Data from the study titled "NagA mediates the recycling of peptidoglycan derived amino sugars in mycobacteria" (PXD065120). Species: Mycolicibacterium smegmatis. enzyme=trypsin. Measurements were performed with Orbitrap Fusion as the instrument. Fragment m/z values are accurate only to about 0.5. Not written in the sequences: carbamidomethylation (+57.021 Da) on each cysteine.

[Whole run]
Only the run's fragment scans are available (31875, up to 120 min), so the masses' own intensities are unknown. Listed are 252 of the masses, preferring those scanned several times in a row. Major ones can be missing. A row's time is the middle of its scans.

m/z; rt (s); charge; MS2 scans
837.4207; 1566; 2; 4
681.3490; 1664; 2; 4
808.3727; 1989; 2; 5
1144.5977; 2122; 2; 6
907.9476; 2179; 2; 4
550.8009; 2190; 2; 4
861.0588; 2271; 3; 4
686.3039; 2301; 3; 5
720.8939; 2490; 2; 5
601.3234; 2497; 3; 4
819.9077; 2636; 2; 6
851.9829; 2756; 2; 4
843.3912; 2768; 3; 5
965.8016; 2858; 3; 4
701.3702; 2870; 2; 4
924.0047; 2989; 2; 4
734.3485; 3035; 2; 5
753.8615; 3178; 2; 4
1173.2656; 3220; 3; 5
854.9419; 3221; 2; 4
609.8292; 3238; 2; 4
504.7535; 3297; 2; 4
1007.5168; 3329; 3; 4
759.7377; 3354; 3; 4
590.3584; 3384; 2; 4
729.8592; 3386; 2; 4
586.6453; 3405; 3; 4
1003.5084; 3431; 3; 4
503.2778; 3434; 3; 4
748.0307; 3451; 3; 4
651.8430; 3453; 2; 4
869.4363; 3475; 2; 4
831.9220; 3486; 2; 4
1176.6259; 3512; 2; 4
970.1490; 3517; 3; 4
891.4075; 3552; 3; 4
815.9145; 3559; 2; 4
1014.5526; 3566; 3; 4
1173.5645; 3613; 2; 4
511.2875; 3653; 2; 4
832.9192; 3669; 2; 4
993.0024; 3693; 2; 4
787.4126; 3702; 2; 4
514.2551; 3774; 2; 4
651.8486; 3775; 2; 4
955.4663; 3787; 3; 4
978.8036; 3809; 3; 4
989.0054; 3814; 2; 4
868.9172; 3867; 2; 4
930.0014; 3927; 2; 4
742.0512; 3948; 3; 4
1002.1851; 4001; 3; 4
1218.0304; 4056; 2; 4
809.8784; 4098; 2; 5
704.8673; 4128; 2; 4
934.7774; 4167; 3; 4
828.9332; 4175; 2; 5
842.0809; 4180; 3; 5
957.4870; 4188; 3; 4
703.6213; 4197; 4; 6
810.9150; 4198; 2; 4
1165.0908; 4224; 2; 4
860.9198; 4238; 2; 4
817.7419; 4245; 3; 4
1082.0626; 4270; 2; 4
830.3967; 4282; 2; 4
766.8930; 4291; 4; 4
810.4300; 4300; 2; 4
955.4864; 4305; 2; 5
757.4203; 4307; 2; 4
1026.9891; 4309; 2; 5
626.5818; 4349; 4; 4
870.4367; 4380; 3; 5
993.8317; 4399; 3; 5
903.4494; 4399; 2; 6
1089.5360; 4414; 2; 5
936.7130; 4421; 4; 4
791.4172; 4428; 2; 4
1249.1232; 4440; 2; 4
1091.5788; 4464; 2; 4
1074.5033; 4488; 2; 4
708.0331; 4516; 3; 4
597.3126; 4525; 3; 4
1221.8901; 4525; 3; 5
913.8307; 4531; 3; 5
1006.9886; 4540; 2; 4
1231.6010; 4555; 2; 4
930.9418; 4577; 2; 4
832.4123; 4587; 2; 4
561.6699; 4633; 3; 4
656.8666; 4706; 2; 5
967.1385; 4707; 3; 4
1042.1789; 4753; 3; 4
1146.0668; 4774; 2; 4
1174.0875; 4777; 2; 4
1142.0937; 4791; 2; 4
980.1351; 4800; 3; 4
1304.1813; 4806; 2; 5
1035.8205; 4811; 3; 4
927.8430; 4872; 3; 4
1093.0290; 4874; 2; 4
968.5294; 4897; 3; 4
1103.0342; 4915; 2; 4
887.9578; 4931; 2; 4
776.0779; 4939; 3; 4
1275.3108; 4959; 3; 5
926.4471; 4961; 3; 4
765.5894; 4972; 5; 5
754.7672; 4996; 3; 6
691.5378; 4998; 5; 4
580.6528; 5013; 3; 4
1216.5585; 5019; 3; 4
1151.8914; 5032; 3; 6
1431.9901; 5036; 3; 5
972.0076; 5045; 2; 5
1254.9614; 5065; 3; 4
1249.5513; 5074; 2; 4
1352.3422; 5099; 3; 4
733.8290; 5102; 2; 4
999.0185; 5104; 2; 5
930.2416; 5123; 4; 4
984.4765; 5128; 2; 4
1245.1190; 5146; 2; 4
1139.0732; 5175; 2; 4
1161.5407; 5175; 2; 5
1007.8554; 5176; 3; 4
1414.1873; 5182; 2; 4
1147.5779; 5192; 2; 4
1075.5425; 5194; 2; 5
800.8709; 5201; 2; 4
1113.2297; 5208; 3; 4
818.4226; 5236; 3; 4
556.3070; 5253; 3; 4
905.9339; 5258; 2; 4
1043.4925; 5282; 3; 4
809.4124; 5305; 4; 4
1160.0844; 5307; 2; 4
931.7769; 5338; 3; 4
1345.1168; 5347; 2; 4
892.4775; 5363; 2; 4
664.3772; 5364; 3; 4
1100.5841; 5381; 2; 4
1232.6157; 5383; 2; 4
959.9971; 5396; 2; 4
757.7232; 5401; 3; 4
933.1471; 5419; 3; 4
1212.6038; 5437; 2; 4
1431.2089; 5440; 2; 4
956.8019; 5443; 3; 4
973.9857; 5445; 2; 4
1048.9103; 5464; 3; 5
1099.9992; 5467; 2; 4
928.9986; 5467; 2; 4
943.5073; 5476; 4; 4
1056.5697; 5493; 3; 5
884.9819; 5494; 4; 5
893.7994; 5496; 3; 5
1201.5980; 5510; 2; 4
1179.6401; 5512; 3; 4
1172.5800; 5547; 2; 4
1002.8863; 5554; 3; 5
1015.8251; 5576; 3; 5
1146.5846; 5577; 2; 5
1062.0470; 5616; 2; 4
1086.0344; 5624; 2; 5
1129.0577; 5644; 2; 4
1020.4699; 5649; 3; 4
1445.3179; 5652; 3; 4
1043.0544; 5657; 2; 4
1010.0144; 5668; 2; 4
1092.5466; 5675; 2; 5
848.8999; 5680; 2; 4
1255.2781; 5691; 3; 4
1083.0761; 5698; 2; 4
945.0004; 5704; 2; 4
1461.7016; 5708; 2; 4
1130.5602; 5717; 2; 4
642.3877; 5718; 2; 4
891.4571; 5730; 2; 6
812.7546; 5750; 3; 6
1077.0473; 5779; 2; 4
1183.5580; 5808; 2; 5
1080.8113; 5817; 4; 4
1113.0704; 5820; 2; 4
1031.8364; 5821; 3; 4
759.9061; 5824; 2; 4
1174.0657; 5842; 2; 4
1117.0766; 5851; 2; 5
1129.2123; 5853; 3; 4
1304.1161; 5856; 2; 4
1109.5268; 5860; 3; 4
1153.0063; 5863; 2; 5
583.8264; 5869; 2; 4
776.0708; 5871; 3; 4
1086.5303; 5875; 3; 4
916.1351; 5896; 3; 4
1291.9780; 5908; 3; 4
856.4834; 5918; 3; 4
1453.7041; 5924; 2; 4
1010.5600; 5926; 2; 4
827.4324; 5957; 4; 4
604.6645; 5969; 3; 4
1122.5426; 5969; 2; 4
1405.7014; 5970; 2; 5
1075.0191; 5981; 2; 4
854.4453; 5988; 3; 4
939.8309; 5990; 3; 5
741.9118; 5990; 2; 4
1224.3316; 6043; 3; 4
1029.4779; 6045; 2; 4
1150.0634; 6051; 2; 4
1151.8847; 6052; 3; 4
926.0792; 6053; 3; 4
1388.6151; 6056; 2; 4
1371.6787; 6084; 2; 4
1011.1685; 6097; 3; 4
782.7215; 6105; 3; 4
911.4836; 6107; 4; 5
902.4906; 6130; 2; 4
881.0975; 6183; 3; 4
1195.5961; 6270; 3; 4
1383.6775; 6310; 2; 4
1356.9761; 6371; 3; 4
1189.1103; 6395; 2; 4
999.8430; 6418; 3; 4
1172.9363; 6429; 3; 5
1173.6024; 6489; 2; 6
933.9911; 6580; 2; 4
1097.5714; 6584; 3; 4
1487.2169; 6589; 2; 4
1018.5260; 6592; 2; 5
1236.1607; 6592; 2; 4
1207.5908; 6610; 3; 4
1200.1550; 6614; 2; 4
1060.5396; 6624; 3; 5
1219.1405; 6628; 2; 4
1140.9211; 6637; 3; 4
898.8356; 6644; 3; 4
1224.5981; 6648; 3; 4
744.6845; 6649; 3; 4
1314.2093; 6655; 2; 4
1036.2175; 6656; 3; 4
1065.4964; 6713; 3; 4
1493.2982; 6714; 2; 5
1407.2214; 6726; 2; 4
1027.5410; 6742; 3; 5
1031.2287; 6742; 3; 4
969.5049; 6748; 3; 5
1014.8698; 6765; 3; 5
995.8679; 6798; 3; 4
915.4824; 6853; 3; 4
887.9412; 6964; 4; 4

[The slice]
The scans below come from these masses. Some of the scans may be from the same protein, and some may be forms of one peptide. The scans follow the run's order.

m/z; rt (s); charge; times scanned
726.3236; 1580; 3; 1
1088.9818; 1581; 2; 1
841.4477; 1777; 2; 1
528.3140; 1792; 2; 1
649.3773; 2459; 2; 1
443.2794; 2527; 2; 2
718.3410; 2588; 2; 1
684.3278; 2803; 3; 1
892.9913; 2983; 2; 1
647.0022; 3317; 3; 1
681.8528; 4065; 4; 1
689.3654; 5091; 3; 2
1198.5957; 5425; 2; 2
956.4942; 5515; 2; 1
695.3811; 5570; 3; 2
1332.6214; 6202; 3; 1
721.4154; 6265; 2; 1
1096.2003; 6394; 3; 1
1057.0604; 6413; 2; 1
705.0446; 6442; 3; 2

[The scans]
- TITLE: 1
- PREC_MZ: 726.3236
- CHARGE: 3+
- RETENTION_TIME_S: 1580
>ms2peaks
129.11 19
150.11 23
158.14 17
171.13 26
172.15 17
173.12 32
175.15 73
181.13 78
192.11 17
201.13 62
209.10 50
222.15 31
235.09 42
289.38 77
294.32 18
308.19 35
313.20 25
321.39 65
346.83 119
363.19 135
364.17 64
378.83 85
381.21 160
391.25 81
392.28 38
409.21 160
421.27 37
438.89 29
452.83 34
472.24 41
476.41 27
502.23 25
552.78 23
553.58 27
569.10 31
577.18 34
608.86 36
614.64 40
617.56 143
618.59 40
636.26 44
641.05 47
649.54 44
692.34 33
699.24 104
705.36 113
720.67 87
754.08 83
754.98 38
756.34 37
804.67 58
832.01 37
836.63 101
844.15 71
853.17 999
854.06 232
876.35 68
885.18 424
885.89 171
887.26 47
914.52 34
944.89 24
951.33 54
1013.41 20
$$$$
Proposed peptides:
1) EAAHPTTGDESLPDDRYM(ox)R: high
Protein: Luciferase-like domain-containing protein (MSMEG_5520, A0R3L9)
Explained peaks:
173.12	a2
175.15	y1
201.13	b2
378.83	y5(2+)
381.21	a4
391.25	b4-H2O
409.21	b4
649.54	y10(2+)
720.67	precursor-H2O(3+)
756.34	y5
836.63	y14(2+)
885.18	y15(2+)

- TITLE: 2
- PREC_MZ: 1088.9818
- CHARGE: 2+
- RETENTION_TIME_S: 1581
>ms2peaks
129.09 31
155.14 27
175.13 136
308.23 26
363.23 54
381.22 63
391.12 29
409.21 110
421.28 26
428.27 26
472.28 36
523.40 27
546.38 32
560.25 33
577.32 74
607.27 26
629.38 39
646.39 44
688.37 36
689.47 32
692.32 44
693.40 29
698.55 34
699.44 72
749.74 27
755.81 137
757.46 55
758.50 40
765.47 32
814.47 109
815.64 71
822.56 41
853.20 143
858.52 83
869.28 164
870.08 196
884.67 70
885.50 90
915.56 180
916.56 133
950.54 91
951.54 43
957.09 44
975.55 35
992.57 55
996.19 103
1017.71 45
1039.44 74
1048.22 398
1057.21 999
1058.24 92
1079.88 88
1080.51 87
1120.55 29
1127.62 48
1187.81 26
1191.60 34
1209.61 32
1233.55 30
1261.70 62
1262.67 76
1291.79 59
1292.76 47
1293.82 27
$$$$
Proposed peptides:
1) EAAHPTTGDESLPDDRYM(ox)R: high
Protein: Luciferase-like domain-containing protein (MSMEG_5520, A0R3L9)
Explained peaks:
175.13	y1
381.22	a4
391.12	b4-H2O
409.21	b4
607.27	b6
765.47	b8
950.54	y7-H2O
1079.88	precursor-H2O(2+)
1191.60	b12-H2O
1209.61	b12

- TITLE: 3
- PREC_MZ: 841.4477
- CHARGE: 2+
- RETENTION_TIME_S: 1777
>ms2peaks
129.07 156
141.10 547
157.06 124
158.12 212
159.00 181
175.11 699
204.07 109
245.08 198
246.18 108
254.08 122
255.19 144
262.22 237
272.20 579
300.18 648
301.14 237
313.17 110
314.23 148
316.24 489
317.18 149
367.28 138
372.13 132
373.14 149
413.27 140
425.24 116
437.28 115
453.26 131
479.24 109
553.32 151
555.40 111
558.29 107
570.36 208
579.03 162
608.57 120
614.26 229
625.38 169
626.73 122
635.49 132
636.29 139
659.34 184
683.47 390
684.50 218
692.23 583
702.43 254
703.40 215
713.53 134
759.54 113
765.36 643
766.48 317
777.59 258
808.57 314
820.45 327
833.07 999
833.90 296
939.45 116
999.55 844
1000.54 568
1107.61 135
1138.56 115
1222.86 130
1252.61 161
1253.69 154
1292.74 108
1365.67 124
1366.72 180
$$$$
Proposed peptides:
1) IWLNRPQAQNAQSR: very high
Protein: Enoyl-CoA hydratase (MSMEG_5886, A0R4M4)
Explained peaks:
157.06	y1-H2O
158.12	y1-NH3
175.11	y1
245.08	y2-NH3
262.22	y2
272.20	a2
300.18	b2
373.14	y3-NH3
413.27	b3
558.29	y5-NH3
635.49	y11(2+)
683.47	b5
684.50	b5 isotope
692.23	y12(2+)
703.40	y6
999.55	y9
1000.54	y9 isotope
1107.61	b9
1252.61	y11-NH3
1253.69	y11-NH3 isotope
1292.74	b11

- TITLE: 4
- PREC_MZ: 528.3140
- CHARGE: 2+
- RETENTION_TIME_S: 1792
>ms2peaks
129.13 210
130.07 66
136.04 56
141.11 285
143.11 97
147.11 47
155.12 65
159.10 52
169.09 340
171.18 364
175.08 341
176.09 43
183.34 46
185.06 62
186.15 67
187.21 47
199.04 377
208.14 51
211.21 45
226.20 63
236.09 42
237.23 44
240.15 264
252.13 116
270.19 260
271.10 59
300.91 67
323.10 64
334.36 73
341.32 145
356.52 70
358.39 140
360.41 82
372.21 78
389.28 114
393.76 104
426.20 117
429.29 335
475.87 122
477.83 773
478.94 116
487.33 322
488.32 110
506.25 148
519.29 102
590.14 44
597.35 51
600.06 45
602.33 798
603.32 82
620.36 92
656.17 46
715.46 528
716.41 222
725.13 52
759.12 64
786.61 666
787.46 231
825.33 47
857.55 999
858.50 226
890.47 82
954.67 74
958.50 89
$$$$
Proposed peptides:
1) TPAALDAIKR: very high
Protein: 2-dehydro-3-deoxy-phosphogluconate aldolase (eda, A0QP88)
Explained peaks:
171.18	a2
175.08	y1
199.04	b2
252.13	b3-H2O
270.19	b3
323.10	b4-H2O
341.32	b4
358.39	y6(2+)
393.76	y7(2+)
429.29	y8(2+)
477.83	y9(2+)
487.33	y4
488.32	y4 isotope
519.29	precursor-H2O(2+)
602.33	y5
603.32	y5 isotope
715.46	y6
716.41	y6 isotope
786.61	y7
787.46	y7 isotope
857.55	y8
858.50	y8 isotope
954.67	y9

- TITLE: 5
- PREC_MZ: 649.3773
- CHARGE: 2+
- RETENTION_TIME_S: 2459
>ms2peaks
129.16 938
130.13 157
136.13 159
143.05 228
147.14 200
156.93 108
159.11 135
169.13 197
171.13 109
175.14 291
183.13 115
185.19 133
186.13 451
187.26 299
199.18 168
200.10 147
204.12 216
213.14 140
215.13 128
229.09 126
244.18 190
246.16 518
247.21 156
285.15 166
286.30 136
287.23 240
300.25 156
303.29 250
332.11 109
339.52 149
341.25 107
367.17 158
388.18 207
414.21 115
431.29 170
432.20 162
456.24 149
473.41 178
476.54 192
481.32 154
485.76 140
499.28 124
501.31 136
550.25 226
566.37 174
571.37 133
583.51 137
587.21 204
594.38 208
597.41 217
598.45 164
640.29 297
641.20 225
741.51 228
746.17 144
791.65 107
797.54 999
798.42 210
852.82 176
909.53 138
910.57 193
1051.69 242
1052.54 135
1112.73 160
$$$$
Proposed peptides:
1) GKSDIPIGVNIGK: very high
Protein: Dihydroorotate dehydrogenase (quinone) (pyrD, A0QZY9)
Explained peaks:
129.16	y1-H2O
147.14	y1
169.13	b2-NH3
186.13	b2
204.12	y2
388.18	b4
414.21	y4-NH3
431.29	y4
501.31	b5
587.21	y6
640.29	precursor-H2O(2+)
797.54	y8
798.42	y8 isotope
910.57	y9
1112.73	y11

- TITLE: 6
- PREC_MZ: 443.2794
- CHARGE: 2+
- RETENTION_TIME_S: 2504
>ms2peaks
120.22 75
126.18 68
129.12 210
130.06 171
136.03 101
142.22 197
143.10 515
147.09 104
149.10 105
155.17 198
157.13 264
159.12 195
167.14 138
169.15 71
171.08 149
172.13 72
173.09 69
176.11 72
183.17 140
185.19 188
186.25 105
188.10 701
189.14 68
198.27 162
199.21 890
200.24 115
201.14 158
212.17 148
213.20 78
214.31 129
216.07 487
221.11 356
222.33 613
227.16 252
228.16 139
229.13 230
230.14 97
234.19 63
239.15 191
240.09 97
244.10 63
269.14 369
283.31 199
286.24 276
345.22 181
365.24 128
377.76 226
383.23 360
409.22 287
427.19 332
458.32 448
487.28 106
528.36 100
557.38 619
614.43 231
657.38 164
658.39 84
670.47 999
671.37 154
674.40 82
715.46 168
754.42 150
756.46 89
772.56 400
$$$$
Proposed peptides:
1) LGTGVLAVR: very high
Protein: Adenine phosphoribosyltransferase (apt, A0QWJ5)
Explained peaks:
143.10	a2
157.13	y1-H2O
171.08	b2
244.10	a3
345.22	y3
458.32	y4
557.38	y5
614.43	y6
715.46	y7
772.56	y8

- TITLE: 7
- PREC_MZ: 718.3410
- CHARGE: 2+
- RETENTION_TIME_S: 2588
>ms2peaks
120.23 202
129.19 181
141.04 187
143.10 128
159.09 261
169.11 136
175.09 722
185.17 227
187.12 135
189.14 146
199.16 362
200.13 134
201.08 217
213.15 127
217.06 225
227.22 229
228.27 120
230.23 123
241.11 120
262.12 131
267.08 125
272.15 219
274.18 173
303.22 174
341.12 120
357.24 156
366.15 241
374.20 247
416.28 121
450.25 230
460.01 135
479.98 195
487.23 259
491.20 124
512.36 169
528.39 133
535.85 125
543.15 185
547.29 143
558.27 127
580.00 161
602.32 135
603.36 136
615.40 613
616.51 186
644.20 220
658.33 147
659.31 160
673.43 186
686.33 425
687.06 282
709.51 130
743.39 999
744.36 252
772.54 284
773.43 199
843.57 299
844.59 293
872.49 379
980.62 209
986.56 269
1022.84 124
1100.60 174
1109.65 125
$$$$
Proposed peptides:
1) MGFNNEGAGALAQR: very high
Protein: Dihydroorotate dehydrogenase (quinone) (pyrD, A0QZY9)
Explained peaks:
120.23	imm F
175.09	y1
189.14	b2
303.22	y2
357.24	y3-NH3
374.20	y3
450.25	b4
487.23	y4
547.29	b5-NH3
558.27	y5
615.40	y6
616.51	y6 isotope
686.33	y7
709.51	precursor-H2O(2+)
743.39	y8
744.36	y8 isotope
872.49	y9
986.56	y10
1100.60	y11

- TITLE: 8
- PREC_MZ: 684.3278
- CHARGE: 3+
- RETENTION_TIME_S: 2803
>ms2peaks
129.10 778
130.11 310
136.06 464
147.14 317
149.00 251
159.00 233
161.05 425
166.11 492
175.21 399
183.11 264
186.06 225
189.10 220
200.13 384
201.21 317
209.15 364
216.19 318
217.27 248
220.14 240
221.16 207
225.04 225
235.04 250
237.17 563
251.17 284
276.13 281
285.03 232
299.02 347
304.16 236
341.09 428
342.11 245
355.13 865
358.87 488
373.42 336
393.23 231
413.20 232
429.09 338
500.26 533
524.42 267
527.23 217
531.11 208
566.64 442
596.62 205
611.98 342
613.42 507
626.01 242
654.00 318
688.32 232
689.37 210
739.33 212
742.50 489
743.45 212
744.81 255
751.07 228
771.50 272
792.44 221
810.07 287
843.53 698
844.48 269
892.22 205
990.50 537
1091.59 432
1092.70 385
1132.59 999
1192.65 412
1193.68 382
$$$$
Proposed peptides:
1) TSQVEENATTFTELSHTR: very high
Protein: alcohol dehydrogenase (MSMEI_4296, I7G535)
Explained peaks:
175.21	y1
189.10	b2
276.13	y2
413.20	y3
500.26	y4
527.23	b5-H2O
613.42	y5
742.50	y6
743.45	y6 isotope
843.53	y7
844.48	y7 isotope
990.50	y8
1091.59	y9
1192.65	y10
1193.68	y10 isotope

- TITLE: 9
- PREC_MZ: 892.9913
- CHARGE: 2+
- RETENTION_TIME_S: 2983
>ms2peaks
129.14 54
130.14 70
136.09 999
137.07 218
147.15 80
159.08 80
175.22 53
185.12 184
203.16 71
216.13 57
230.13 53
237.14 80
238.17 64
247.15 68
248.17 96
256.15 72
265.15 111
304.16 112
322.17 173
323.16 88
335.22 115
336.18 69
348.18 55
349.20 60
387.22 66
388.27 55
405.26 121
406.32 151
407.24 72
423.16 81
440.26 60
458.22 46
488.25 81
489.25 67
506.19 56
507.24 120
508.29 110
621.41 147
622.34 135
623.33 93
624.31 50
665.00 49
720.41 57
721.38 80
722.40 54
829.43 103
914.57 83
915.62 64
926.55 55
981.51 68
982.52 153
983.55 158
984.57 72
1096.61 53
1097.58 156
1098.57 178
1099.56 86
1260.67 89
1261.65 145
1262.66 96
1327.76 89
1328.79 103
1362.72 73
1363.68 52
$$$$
Proposed peptides:
1) LATTAPTTNPASASAVLAK: high
Protein: Fatty-acid-CoA ligase FadD6 (fadD6, I7GER0)
Explained peaks:
129.14	y1-H2O
130.14	y1-NH3
147.15	y1
185.12	b2
387.22	b4
440.26	b5-H2O
458.22	b5
914.57	y10
1098.57	a12
1327.76	y14

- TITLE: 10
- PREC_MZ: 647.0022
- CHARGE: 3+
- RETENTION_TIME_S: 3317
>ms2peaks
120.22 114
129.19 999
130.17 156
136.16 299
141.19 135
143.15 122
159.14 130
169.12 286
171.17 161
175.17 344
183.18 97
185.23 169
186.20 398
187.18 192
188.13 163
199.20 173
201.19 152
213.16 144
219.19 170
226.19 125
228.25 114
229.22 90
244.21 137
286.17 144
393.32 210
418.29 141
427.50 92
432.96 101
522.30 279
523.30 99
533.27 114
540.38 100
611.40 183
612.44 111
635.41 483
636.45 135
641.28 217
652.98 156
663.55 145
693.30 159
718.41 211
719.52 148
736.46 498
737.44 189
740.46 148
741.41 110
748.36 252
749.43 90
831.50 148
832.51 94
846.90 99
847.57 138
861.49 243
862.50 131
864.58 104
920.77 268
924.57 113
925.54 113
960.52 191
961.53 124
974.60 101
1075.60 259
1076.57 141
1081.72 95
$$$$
Proposed peptides:
1) VFGREELEDKTLEFAR: very high
Protein: Enoyl-CoA hydratase (MSMEG_5886, A0R4M4)
Explained peaks:
120.22	imm F
175.17	y1
219.19	a2
286.17	b3-H2O
393.32	y3
432.96	y7(2+)
522.30	y4
523.30	y4 isotope
611.40	y10(2+)
635.41	y5
636.45	y5 isotope
641.28	precursor-H2O(3+)
652.98	b11(2+)
718.41	b6
736.46	y6
737.44	y6 isotope
740.46	y12(2+)
831.50	b7
832.51	b7 isotope
846.90	y14(2+)
864.58	y7
920.77	y15(2+)
960.52	b8
961.53	b8 isotope
1075.60	b9
1076.57	b9 isotope

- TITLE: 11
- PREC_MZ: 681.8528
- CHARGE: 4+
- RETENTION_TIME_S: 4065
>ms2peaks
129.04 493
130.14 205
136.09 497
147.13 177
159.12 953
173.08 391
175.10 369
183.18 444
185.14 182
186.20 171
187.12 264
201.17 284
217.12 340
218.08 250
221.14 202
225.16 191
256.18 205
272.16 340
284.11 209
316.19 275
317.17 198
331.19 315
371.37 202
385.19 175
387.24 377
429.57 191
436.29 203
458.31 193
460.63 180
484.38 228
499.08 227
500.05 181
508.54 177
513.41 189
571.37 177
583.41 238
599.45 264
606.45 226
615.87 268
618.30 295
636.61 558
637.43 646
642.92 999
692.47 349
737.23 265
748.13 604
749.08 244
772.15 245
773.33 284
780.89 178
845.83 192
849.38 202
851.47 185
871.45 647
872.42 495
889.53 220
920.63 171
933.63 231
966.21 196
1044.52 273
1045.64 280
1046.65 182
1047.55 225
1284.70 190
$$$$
Proposed peptides:
1) KAGHESLYSAWPLSGGYAEHVVLPR: very high
Protein: alcohol dehydrogenase (MSMEI_4296, I7G535)
Explained peaks:
129.04	b3(2+)
136.09	imm Y
159.12	imm W
175.10	y1
183.18	b2-NH3
272.16	y2
385.19	y3
484.38	y4
499.08	y14(3+)
583.41	y5
599.45	y11(2+)
615.87	b11(2+)
642.92	y12(2+)
748.13	y14(2+)
780.89	b22(3+)
849.38	y7
920.63	y8
1044.52	b10
1284.70	y12

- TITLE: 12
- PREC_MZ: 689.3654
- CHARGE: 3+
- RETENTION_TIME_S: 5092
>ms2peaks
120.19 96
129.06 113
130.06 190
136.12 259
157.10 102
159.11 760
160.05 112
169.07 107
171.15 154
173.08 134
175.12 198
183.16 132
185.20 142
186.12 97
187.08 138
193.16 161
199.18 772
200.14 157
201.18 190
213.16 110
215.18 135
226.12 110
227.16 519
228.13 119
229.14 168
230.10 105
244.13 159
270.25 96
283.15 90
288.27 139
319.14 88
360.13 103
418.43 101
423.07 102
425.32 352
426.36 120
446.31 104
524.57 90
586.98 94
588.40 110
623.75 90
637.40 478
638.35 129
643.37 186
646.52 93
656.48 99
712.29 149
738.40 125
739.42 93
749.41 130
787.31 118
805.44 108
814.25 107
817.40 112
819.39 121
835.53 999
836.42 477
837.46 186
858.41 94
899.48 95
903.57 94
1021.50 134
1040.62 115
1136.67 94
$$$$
Proposed peptides:
1) ILLTQGTGFNWPTPDHLR: very high
Protein: Alanine aminotransferase (aspC, I7G268)
Explained peaks:
120.19	imm F
159.11	imm W
175.12	y1
199.18	a2
213.16	y3(2+)
227.16	b2
270.25	y2-H2O
288.27	y2
418.43	y7(2+)
425.32	y3
426.36	y3 isotope
637.40	y5
638.35	y5 isotope
738.40	y6
749.41	y13(2+)
835.53	y7
836.42	y7 isotope
1021.50	y8

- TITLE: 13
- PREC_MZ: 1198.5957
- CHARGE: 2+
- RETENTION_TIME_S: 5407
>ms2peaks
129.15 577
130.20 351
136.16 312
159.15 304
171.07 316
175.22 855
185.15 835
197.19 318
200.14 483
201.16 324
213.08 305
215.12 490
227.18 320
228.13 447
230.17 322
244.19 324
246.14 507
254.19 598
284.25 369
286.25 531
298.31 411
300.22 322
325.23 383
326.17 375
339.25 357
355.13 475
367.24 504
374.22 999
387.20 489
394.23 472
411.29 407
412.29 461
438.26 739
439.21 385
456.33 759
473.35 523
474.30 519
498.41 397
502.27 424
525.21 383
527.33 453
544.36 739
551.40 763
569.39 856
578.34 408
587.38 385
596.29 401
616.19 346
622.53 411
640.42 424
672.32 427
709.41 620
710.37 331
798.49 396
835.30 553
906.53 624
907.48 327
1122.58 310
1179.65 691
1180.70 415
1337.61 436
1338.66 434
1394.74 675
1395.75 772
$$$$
Proposed peptides:
1) ASLTTLASAWGGTGSEAYQAVQAR: very high
Protein: ESAT-6-like protein EsxA (esxA, A0QNJ6)
Explained peaks:
136.16	imm Y
175.22	y1
244.19	a3
246.14	y2
254.19	b3-H2O
374.22	y3
473.35	y4
544.36	y5
569.39	b6-H2O
587.38	b6
640.42	b7-H2O
672.32	y6
798.49	b9-H2O
906.53	y8
907.48	y8 isotope
1122.58	y10
1179.65	y11
1180.70	y11 isotope
1337.61	y13
1338.66	y13 isotope
1394.74	y14

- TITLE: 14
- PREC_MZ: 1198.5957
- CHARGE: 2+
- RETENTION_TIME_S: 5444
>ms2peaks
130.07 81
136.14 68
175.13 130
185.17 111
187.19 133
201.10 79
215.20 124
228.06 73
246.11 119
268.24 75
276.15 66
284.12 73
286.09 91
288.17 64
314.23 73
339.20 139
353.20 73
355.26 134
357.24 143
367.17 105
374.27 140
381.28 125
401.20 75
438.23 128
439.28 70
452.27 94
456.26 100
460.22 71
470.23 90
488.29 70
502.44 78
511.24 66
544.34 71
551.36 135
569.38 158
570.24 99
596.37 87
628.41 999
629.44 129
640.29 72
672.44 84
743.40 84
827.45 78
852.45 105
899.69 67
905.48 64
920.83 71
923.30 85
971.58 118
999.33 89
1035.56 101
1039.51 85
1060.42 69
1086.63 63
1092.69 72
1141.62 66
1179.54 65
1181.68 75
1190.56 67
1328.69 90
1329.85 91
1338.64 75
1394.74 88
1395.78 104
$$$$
Same precursor as scan 13. Shared peaks include scan 13's y1, y2, y3, y5, y6, y11 and y14.
Proposed peptides:
1) ASLTTLASAWGGTGSEAYQAVQAR: high
Protein: ESAT-6-like protein EsxA (esxA, A0QNJ6)
Explained peaks:
136.14	imm Y
175.13	y1
228.06	y2-H2O
246.11	y2
355.26	b4-H2O
357.24	y3-NH3
374.27	y3
456.26	b5-H2O or y4-NH3
544.34	y5
569.38	b6-H2O
640.29	b7-H2O
672.44	y6
905.48	y18(2+)
1035.56	y9
1179.54	y11
1394.74	y14

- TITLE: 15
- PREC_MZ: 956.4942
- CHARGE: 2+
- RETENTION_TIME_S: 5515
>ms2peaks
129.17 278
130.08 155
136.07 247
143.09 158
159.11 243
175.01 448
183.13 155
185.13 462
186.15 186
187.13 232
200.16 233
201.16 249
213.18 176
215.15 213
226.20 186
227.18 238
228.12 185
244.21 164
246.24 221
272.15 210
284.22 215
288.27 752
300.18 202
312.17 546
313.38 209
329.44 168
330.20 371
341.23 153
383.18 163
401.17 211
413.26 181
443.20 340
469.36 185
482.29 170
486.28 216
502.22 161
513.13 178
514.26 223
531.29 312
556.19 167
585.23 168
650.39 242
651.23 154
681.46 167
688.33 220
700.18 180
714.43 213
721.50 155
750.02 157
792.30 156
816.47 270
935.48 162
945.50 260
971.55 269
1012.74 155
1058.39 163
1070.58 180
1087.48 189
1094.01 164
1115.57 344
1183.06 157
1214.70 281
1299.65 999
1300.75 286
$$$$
Proposed peptides:
1) DTLIAVPDEHGLTFDIR: very high
Protein: Protocatechuate 3,4-dioxygenase, alpha subunit (pcaG, A0QVK1)
Explained peaks:
175.01	y1
288.27	y2
312.17	b3-H2O
330.20	b3
443.20	b4
486.28	a5
514.26	b5
650.39	y11(2+)
1087.48	y9
1299.65	y11
1300.75	y11 isotope

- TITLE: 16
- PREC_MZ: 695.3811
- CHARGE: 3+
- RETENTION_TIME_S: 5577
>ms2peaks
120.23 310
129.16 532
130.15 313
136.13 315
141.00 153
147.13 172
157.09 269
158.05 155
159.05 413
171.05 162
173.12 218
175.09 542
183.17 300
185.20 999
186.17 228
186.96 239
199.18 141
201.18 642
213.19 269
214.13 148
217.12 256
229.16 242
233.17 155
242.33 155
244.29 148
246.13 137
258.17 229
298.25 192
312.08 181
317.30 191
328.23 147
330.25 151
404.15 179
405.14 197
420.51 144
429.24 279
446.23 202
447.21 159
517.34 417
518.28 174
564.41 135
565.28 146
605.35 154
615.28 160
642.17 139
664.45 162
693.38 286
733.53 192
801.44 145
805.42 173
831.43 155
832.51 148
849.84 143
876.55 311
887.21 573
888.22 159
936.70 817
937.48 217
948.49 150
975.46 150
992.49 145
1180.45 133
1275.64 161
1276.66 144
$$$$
Proposed peptides:
1) VIVGNGLRPAIWDEFIER: high
Protein: Fatty-acid-CoA ligase FadD6 (fadD6, I7GER0)
Explained peaks:
120.23	imm F
159.05	imm W
175.09	y1
185.20	a2
213.19	b2
312.08	b3
564.41	y4
693.38	y5
801.44	y13(2+)
887.21	y15(2+)
936.70	y16(2+)
1275.64	y10

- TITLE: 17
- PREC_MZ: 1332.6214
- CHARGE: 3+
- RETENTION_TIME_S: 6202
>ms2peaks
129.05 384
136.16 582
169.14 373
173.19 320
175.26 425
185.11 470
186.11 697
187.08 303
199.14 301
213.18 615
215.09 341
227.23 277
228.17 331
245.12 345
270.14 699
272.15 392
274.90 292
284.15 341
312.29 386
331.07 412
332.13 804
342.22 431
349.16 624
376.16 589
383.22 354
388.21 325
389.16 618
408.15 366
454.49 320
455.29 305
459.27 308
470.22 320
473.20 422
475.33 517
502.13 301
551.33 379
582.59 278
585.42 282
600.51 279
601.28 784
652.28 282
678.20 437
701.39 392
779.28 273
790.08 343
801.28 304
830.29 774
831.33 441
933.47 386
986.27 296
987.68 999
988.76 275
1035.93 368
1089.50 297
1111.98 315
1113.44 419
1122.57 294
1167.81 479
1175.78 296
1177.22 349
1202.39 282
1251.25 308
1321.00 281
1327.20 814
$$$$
Proposed peptides:
1) QGYGPDVTDPVYVLAGRDEGYVPFYDEYPEEVTAGK: low
Protein: Fatty-acid-CoA ligase FadD6 (fadD6, I7GER0), if the peptide is right
Explained peaks:
136.16	imm Y
186.11	b2
349.16	b3
376.16	y4
388.21	b4-H2O
475.33	y5
830.29	y8
831.33	y8 isotope
933.47	b9
1122.57	y10
1202.39	y21-H2O(2+) or y21-NH3(2+)

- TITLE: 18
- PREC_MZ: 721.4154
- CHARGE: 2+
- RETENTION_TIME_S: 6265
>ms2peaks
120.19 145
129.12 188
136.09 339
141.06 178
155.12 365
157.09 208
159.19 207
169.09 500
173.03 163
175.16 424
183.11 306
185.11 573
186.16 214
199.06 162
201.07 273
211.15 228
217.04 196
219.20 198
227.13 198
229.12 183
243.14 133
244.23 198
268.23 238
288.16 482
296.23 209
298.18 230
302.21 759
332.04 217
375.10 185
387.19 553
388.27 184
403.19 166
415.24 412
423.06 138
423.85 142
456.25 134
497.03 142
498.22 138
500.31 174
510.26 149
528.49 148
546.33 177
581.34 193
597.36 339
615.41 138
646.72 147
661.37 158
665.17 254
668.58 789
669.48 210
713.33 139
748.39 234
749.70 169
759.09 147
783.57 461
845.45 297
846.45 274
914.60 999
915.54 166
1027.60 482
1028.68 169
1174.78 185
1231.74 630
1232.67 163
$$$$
Proposed peptides:
1) LPGFLMDAPVILR: very high
Protein: Fatty-acid-CoA ligase FadD6 (fadD6, I7GER0)
Explained peaks:
120.19	imm F
157.09	y1-H2O
175.16	y1
183.11	a2
211.15	b2
268.23	b3
288.16	y2
415.24	b4
500.31	y4 or a5
510.26	b5-H2O
528.49	b5
597.36	y5
665.17	y12(2+)
668.58	y6
669.48	y6 isotope
783.57	y7
845.45	b8
914.60	y8
915.54	y8 isotope
1027.60	y9
1028.68	y9 isotope
1174.78	y10
1231.74	y11
1232.67	y11 isotope

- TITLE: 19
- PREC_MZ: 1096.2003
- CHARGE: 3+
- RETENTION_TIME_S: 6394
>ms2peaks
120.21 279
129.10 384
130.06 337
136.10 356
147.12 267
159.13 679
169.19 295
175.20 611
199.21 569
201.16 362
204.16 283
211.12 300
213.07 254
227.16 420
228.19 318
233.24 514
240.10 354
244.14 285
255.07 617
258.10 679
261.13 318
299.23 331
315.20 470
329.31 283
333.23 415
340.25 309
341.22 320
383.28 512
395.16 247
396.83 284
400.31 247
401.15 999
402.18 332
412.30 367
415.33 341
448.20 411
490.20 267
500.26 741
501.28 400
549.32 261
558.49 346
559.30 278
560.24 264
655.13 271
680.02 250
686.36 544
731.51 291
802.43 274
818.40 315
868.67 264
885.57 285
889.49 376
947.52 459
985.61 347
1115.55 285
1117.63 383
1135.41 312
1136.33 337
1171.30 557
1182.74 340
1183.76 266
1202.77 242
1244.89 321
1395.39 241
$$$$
Proposed peptides:
1) (ac)-TEQVWNFAGIEGGASEIHGAVSTTAGLLDEGK: high
Protein: ESAT-6-like protein EsxA (esxA, A0QNJ6)
Explained peaks:
120.21	imm F
129.10	y1-H2O
147.12	y1
159.13	imm W
204.16	y2
333.23	y3
401.15	b3
402.18	b3 isotope
448.20	y4
500.26	b4
686.36	b5
731.51	y7
802.43	y8
885.57	y9-H2O
947.52	b7
985.61	y21(2+)
1135.41	y24(2+)

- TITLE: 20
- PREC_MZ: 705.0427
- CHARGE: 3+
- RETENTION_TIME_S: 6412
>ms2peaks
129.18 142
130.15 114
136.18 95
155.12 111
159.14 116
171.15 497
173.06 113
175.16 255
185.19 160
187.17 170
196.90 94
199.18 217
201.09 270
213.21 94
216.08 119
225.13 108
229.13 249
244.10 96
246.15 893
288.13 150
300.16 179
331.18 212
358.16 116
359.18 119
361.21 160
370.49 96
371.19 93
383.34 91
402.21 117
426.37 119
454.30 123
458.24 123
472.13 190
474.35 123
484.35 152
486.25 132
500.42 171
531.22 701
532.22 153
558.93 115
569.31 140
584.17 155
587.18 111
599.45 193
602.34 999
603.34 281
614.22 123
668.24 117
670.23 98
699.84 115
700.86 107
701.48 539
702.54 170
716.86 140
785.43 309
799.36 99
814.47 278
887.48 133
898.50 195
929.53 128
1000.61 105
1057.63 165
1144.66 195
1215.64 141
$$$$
Proposed peptides:
1) VVTDALADIASGADLVAGLDAR: very high
Protein: Adenine phosphoribosyltransferase (apt, A0QWJ5)
Explained peaks:
171.15	a2
175.16	y1
199.18	b2
229.13	y2-NH3
246.15	y2
300.16	b3
361.21	y3
474.35	y4
486.25	b5
531.22	y5
532.22	y5 isotope
599.45	b6 or y13-H2O(2+)
602.34	y6
603.34	y6 isotope
701.48	y7
702.54	y7 isotope
785.43	b8
814.47	y8
898.50	b9
929.53	y9
1000.61	y10
1057.63	y11
1144.66	y12
1215.64	y13

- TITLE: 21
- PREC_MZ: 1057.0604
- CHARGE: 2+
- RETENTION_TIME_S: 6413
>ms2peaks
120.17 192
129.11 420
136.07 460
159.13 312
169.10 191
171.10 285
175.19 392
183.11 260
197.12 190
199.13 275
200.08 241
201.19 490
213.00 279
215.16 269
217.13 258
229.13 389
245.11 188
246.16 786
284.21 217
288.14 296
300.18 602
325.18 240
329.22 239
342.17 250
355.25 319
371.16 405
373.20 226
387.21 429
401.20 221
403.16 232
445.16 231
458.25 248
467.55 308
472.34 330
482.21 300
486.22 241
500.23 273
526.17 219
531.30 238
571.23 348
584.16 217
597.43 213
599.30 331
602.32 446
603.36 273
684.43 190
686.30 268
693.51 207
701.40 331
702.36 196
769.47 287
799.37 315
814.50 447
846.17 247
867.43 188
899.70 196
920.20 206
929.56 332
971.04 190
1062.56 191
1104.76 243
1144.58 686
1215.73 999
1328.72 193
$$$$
Same neutral mass as scan 20, at another charge and at about the same time. Shared peaks include scan 20's y2, y5, y6, y7, y8, y9, y12 and y13.
Proposed peptides:
1) VVTDALADIASGADLVAGLDAR: very high
Protein: Adenine phosphoribosyltransferase (apt, A0QWJ5)
Explained peaks:
171.10	a2
175.19	y1
199.13	b2
246.16	y2
300.18	b3
387.21	a4
458.25	a5
486.22	b5
531.30	y5
599.30	b6
602.32	y6
684.43	y7-NH3
701.40	y7
702.36	y7 isotope
814.50	y8
929.56	y9
1144.58	y12
1215.73	y13
1328.72	y14

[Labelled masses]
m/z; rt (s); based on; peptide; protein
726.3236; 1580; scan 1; EAAHPTTGDESLPDDRYM(ox)R; Luciferase-like domain-containing protein (A0R3L9)
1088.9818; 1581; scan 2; EAAHPTTGDESLPDDRYM(ox)R; Luciferase-like domain-containing protein (A0R3L9)
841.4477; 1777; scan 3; IWLNRPQAQNAQSR; Enoyl-CoA hydratase (A0R4M4)
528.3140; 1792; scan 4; TPAALDAIKR; eda
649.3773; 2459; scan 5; GKSDIPIGVNIGK; pyrD
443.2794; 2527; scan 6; LGTGVLAVR; apt
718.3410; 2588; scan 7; MGFNNEGAGALAQR; pyrD
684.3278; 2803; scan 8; TSQVEENATTFTELSHTR; alcohol dehydrogenase (I7G535)
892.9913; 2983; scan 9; LATTAPTTNPASASAVLAK; fadD6
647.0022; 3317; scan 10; VFGREELEDKTLEFAR; Enoyl-CoA hydratase (A0R4M4)
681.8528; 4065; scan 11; KAGHESLYSAWPLSGGYAEHVVLPR; alcohol dehydrogenase (I7G535)
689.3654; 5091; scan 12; ILLTQGTGFNWPTPDHLR; aspC
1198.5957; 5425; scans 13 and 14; ASLTTLASAWGGTGSEAYQAVQAR; esxA
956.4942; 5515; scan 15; DTLIAVPDEHGLTFDIR; pcaG
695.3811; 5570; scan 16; VIVGNGLRPAIWDEFIER; fadD6
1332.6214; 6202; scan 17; QGYGPDVTDPVYVLAGRDEGYVPFYDEYPEEVTAGK (uncertain); fadD6, if the peptide is right
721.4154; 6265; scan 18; LPGFLMDAPVILR; fadD6
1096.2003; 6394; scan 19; (ac)-TEQVWNFAGIEGGASEIHGAVSTTAGLLDEGK; esxA
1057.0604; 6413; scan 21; VVTDALADIASGADLVAGLDAR; apt
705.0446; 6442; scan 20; VVTDALADIASGADLVAGLDAR; apt

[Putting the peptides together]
- Scans 3 and 10: 2 peptides of Enoyl-CoA hydratase (MSMEG_5886, A0R4M4). These scans cover residues 37-50 and 223-238 of its 315 residues.
- Scans 5 and 7: 2 peptides of Dihydroorotate dehydrogenase (quinone) (pyrD, A0QZY9). These scans cover residues 118-131 and 135-147 of its 354 residues.
- Scans 6, 20 and 21: 2 peptides of Adenine phosphoribosyltransferase (apt, A0QWJ5). These scans cover residues 46-67 and 79-87 of its 180 residues.
- Scans 8 and 11: 2 peptides of alcohol dehydrogenase (MSMEI_4296, I7G535). These scans cover residues 2-19 and 130-154 of its 360 residues.
- Scans 9, 16 and 18: 3 peptides of Fatty-acid-CoA ligase FadD6 (fadD6, I7GER0). These scans cover residues 20-32, 176-194 and 314-331 of its 592 residues. Scan 17 may belong here too.
- Scans 13, 14 and 19: 2 peptides of ESAT-6-like protein EsxA (esxA, A0QNJ6). These scans cover residues 2-57 of its 95 residues.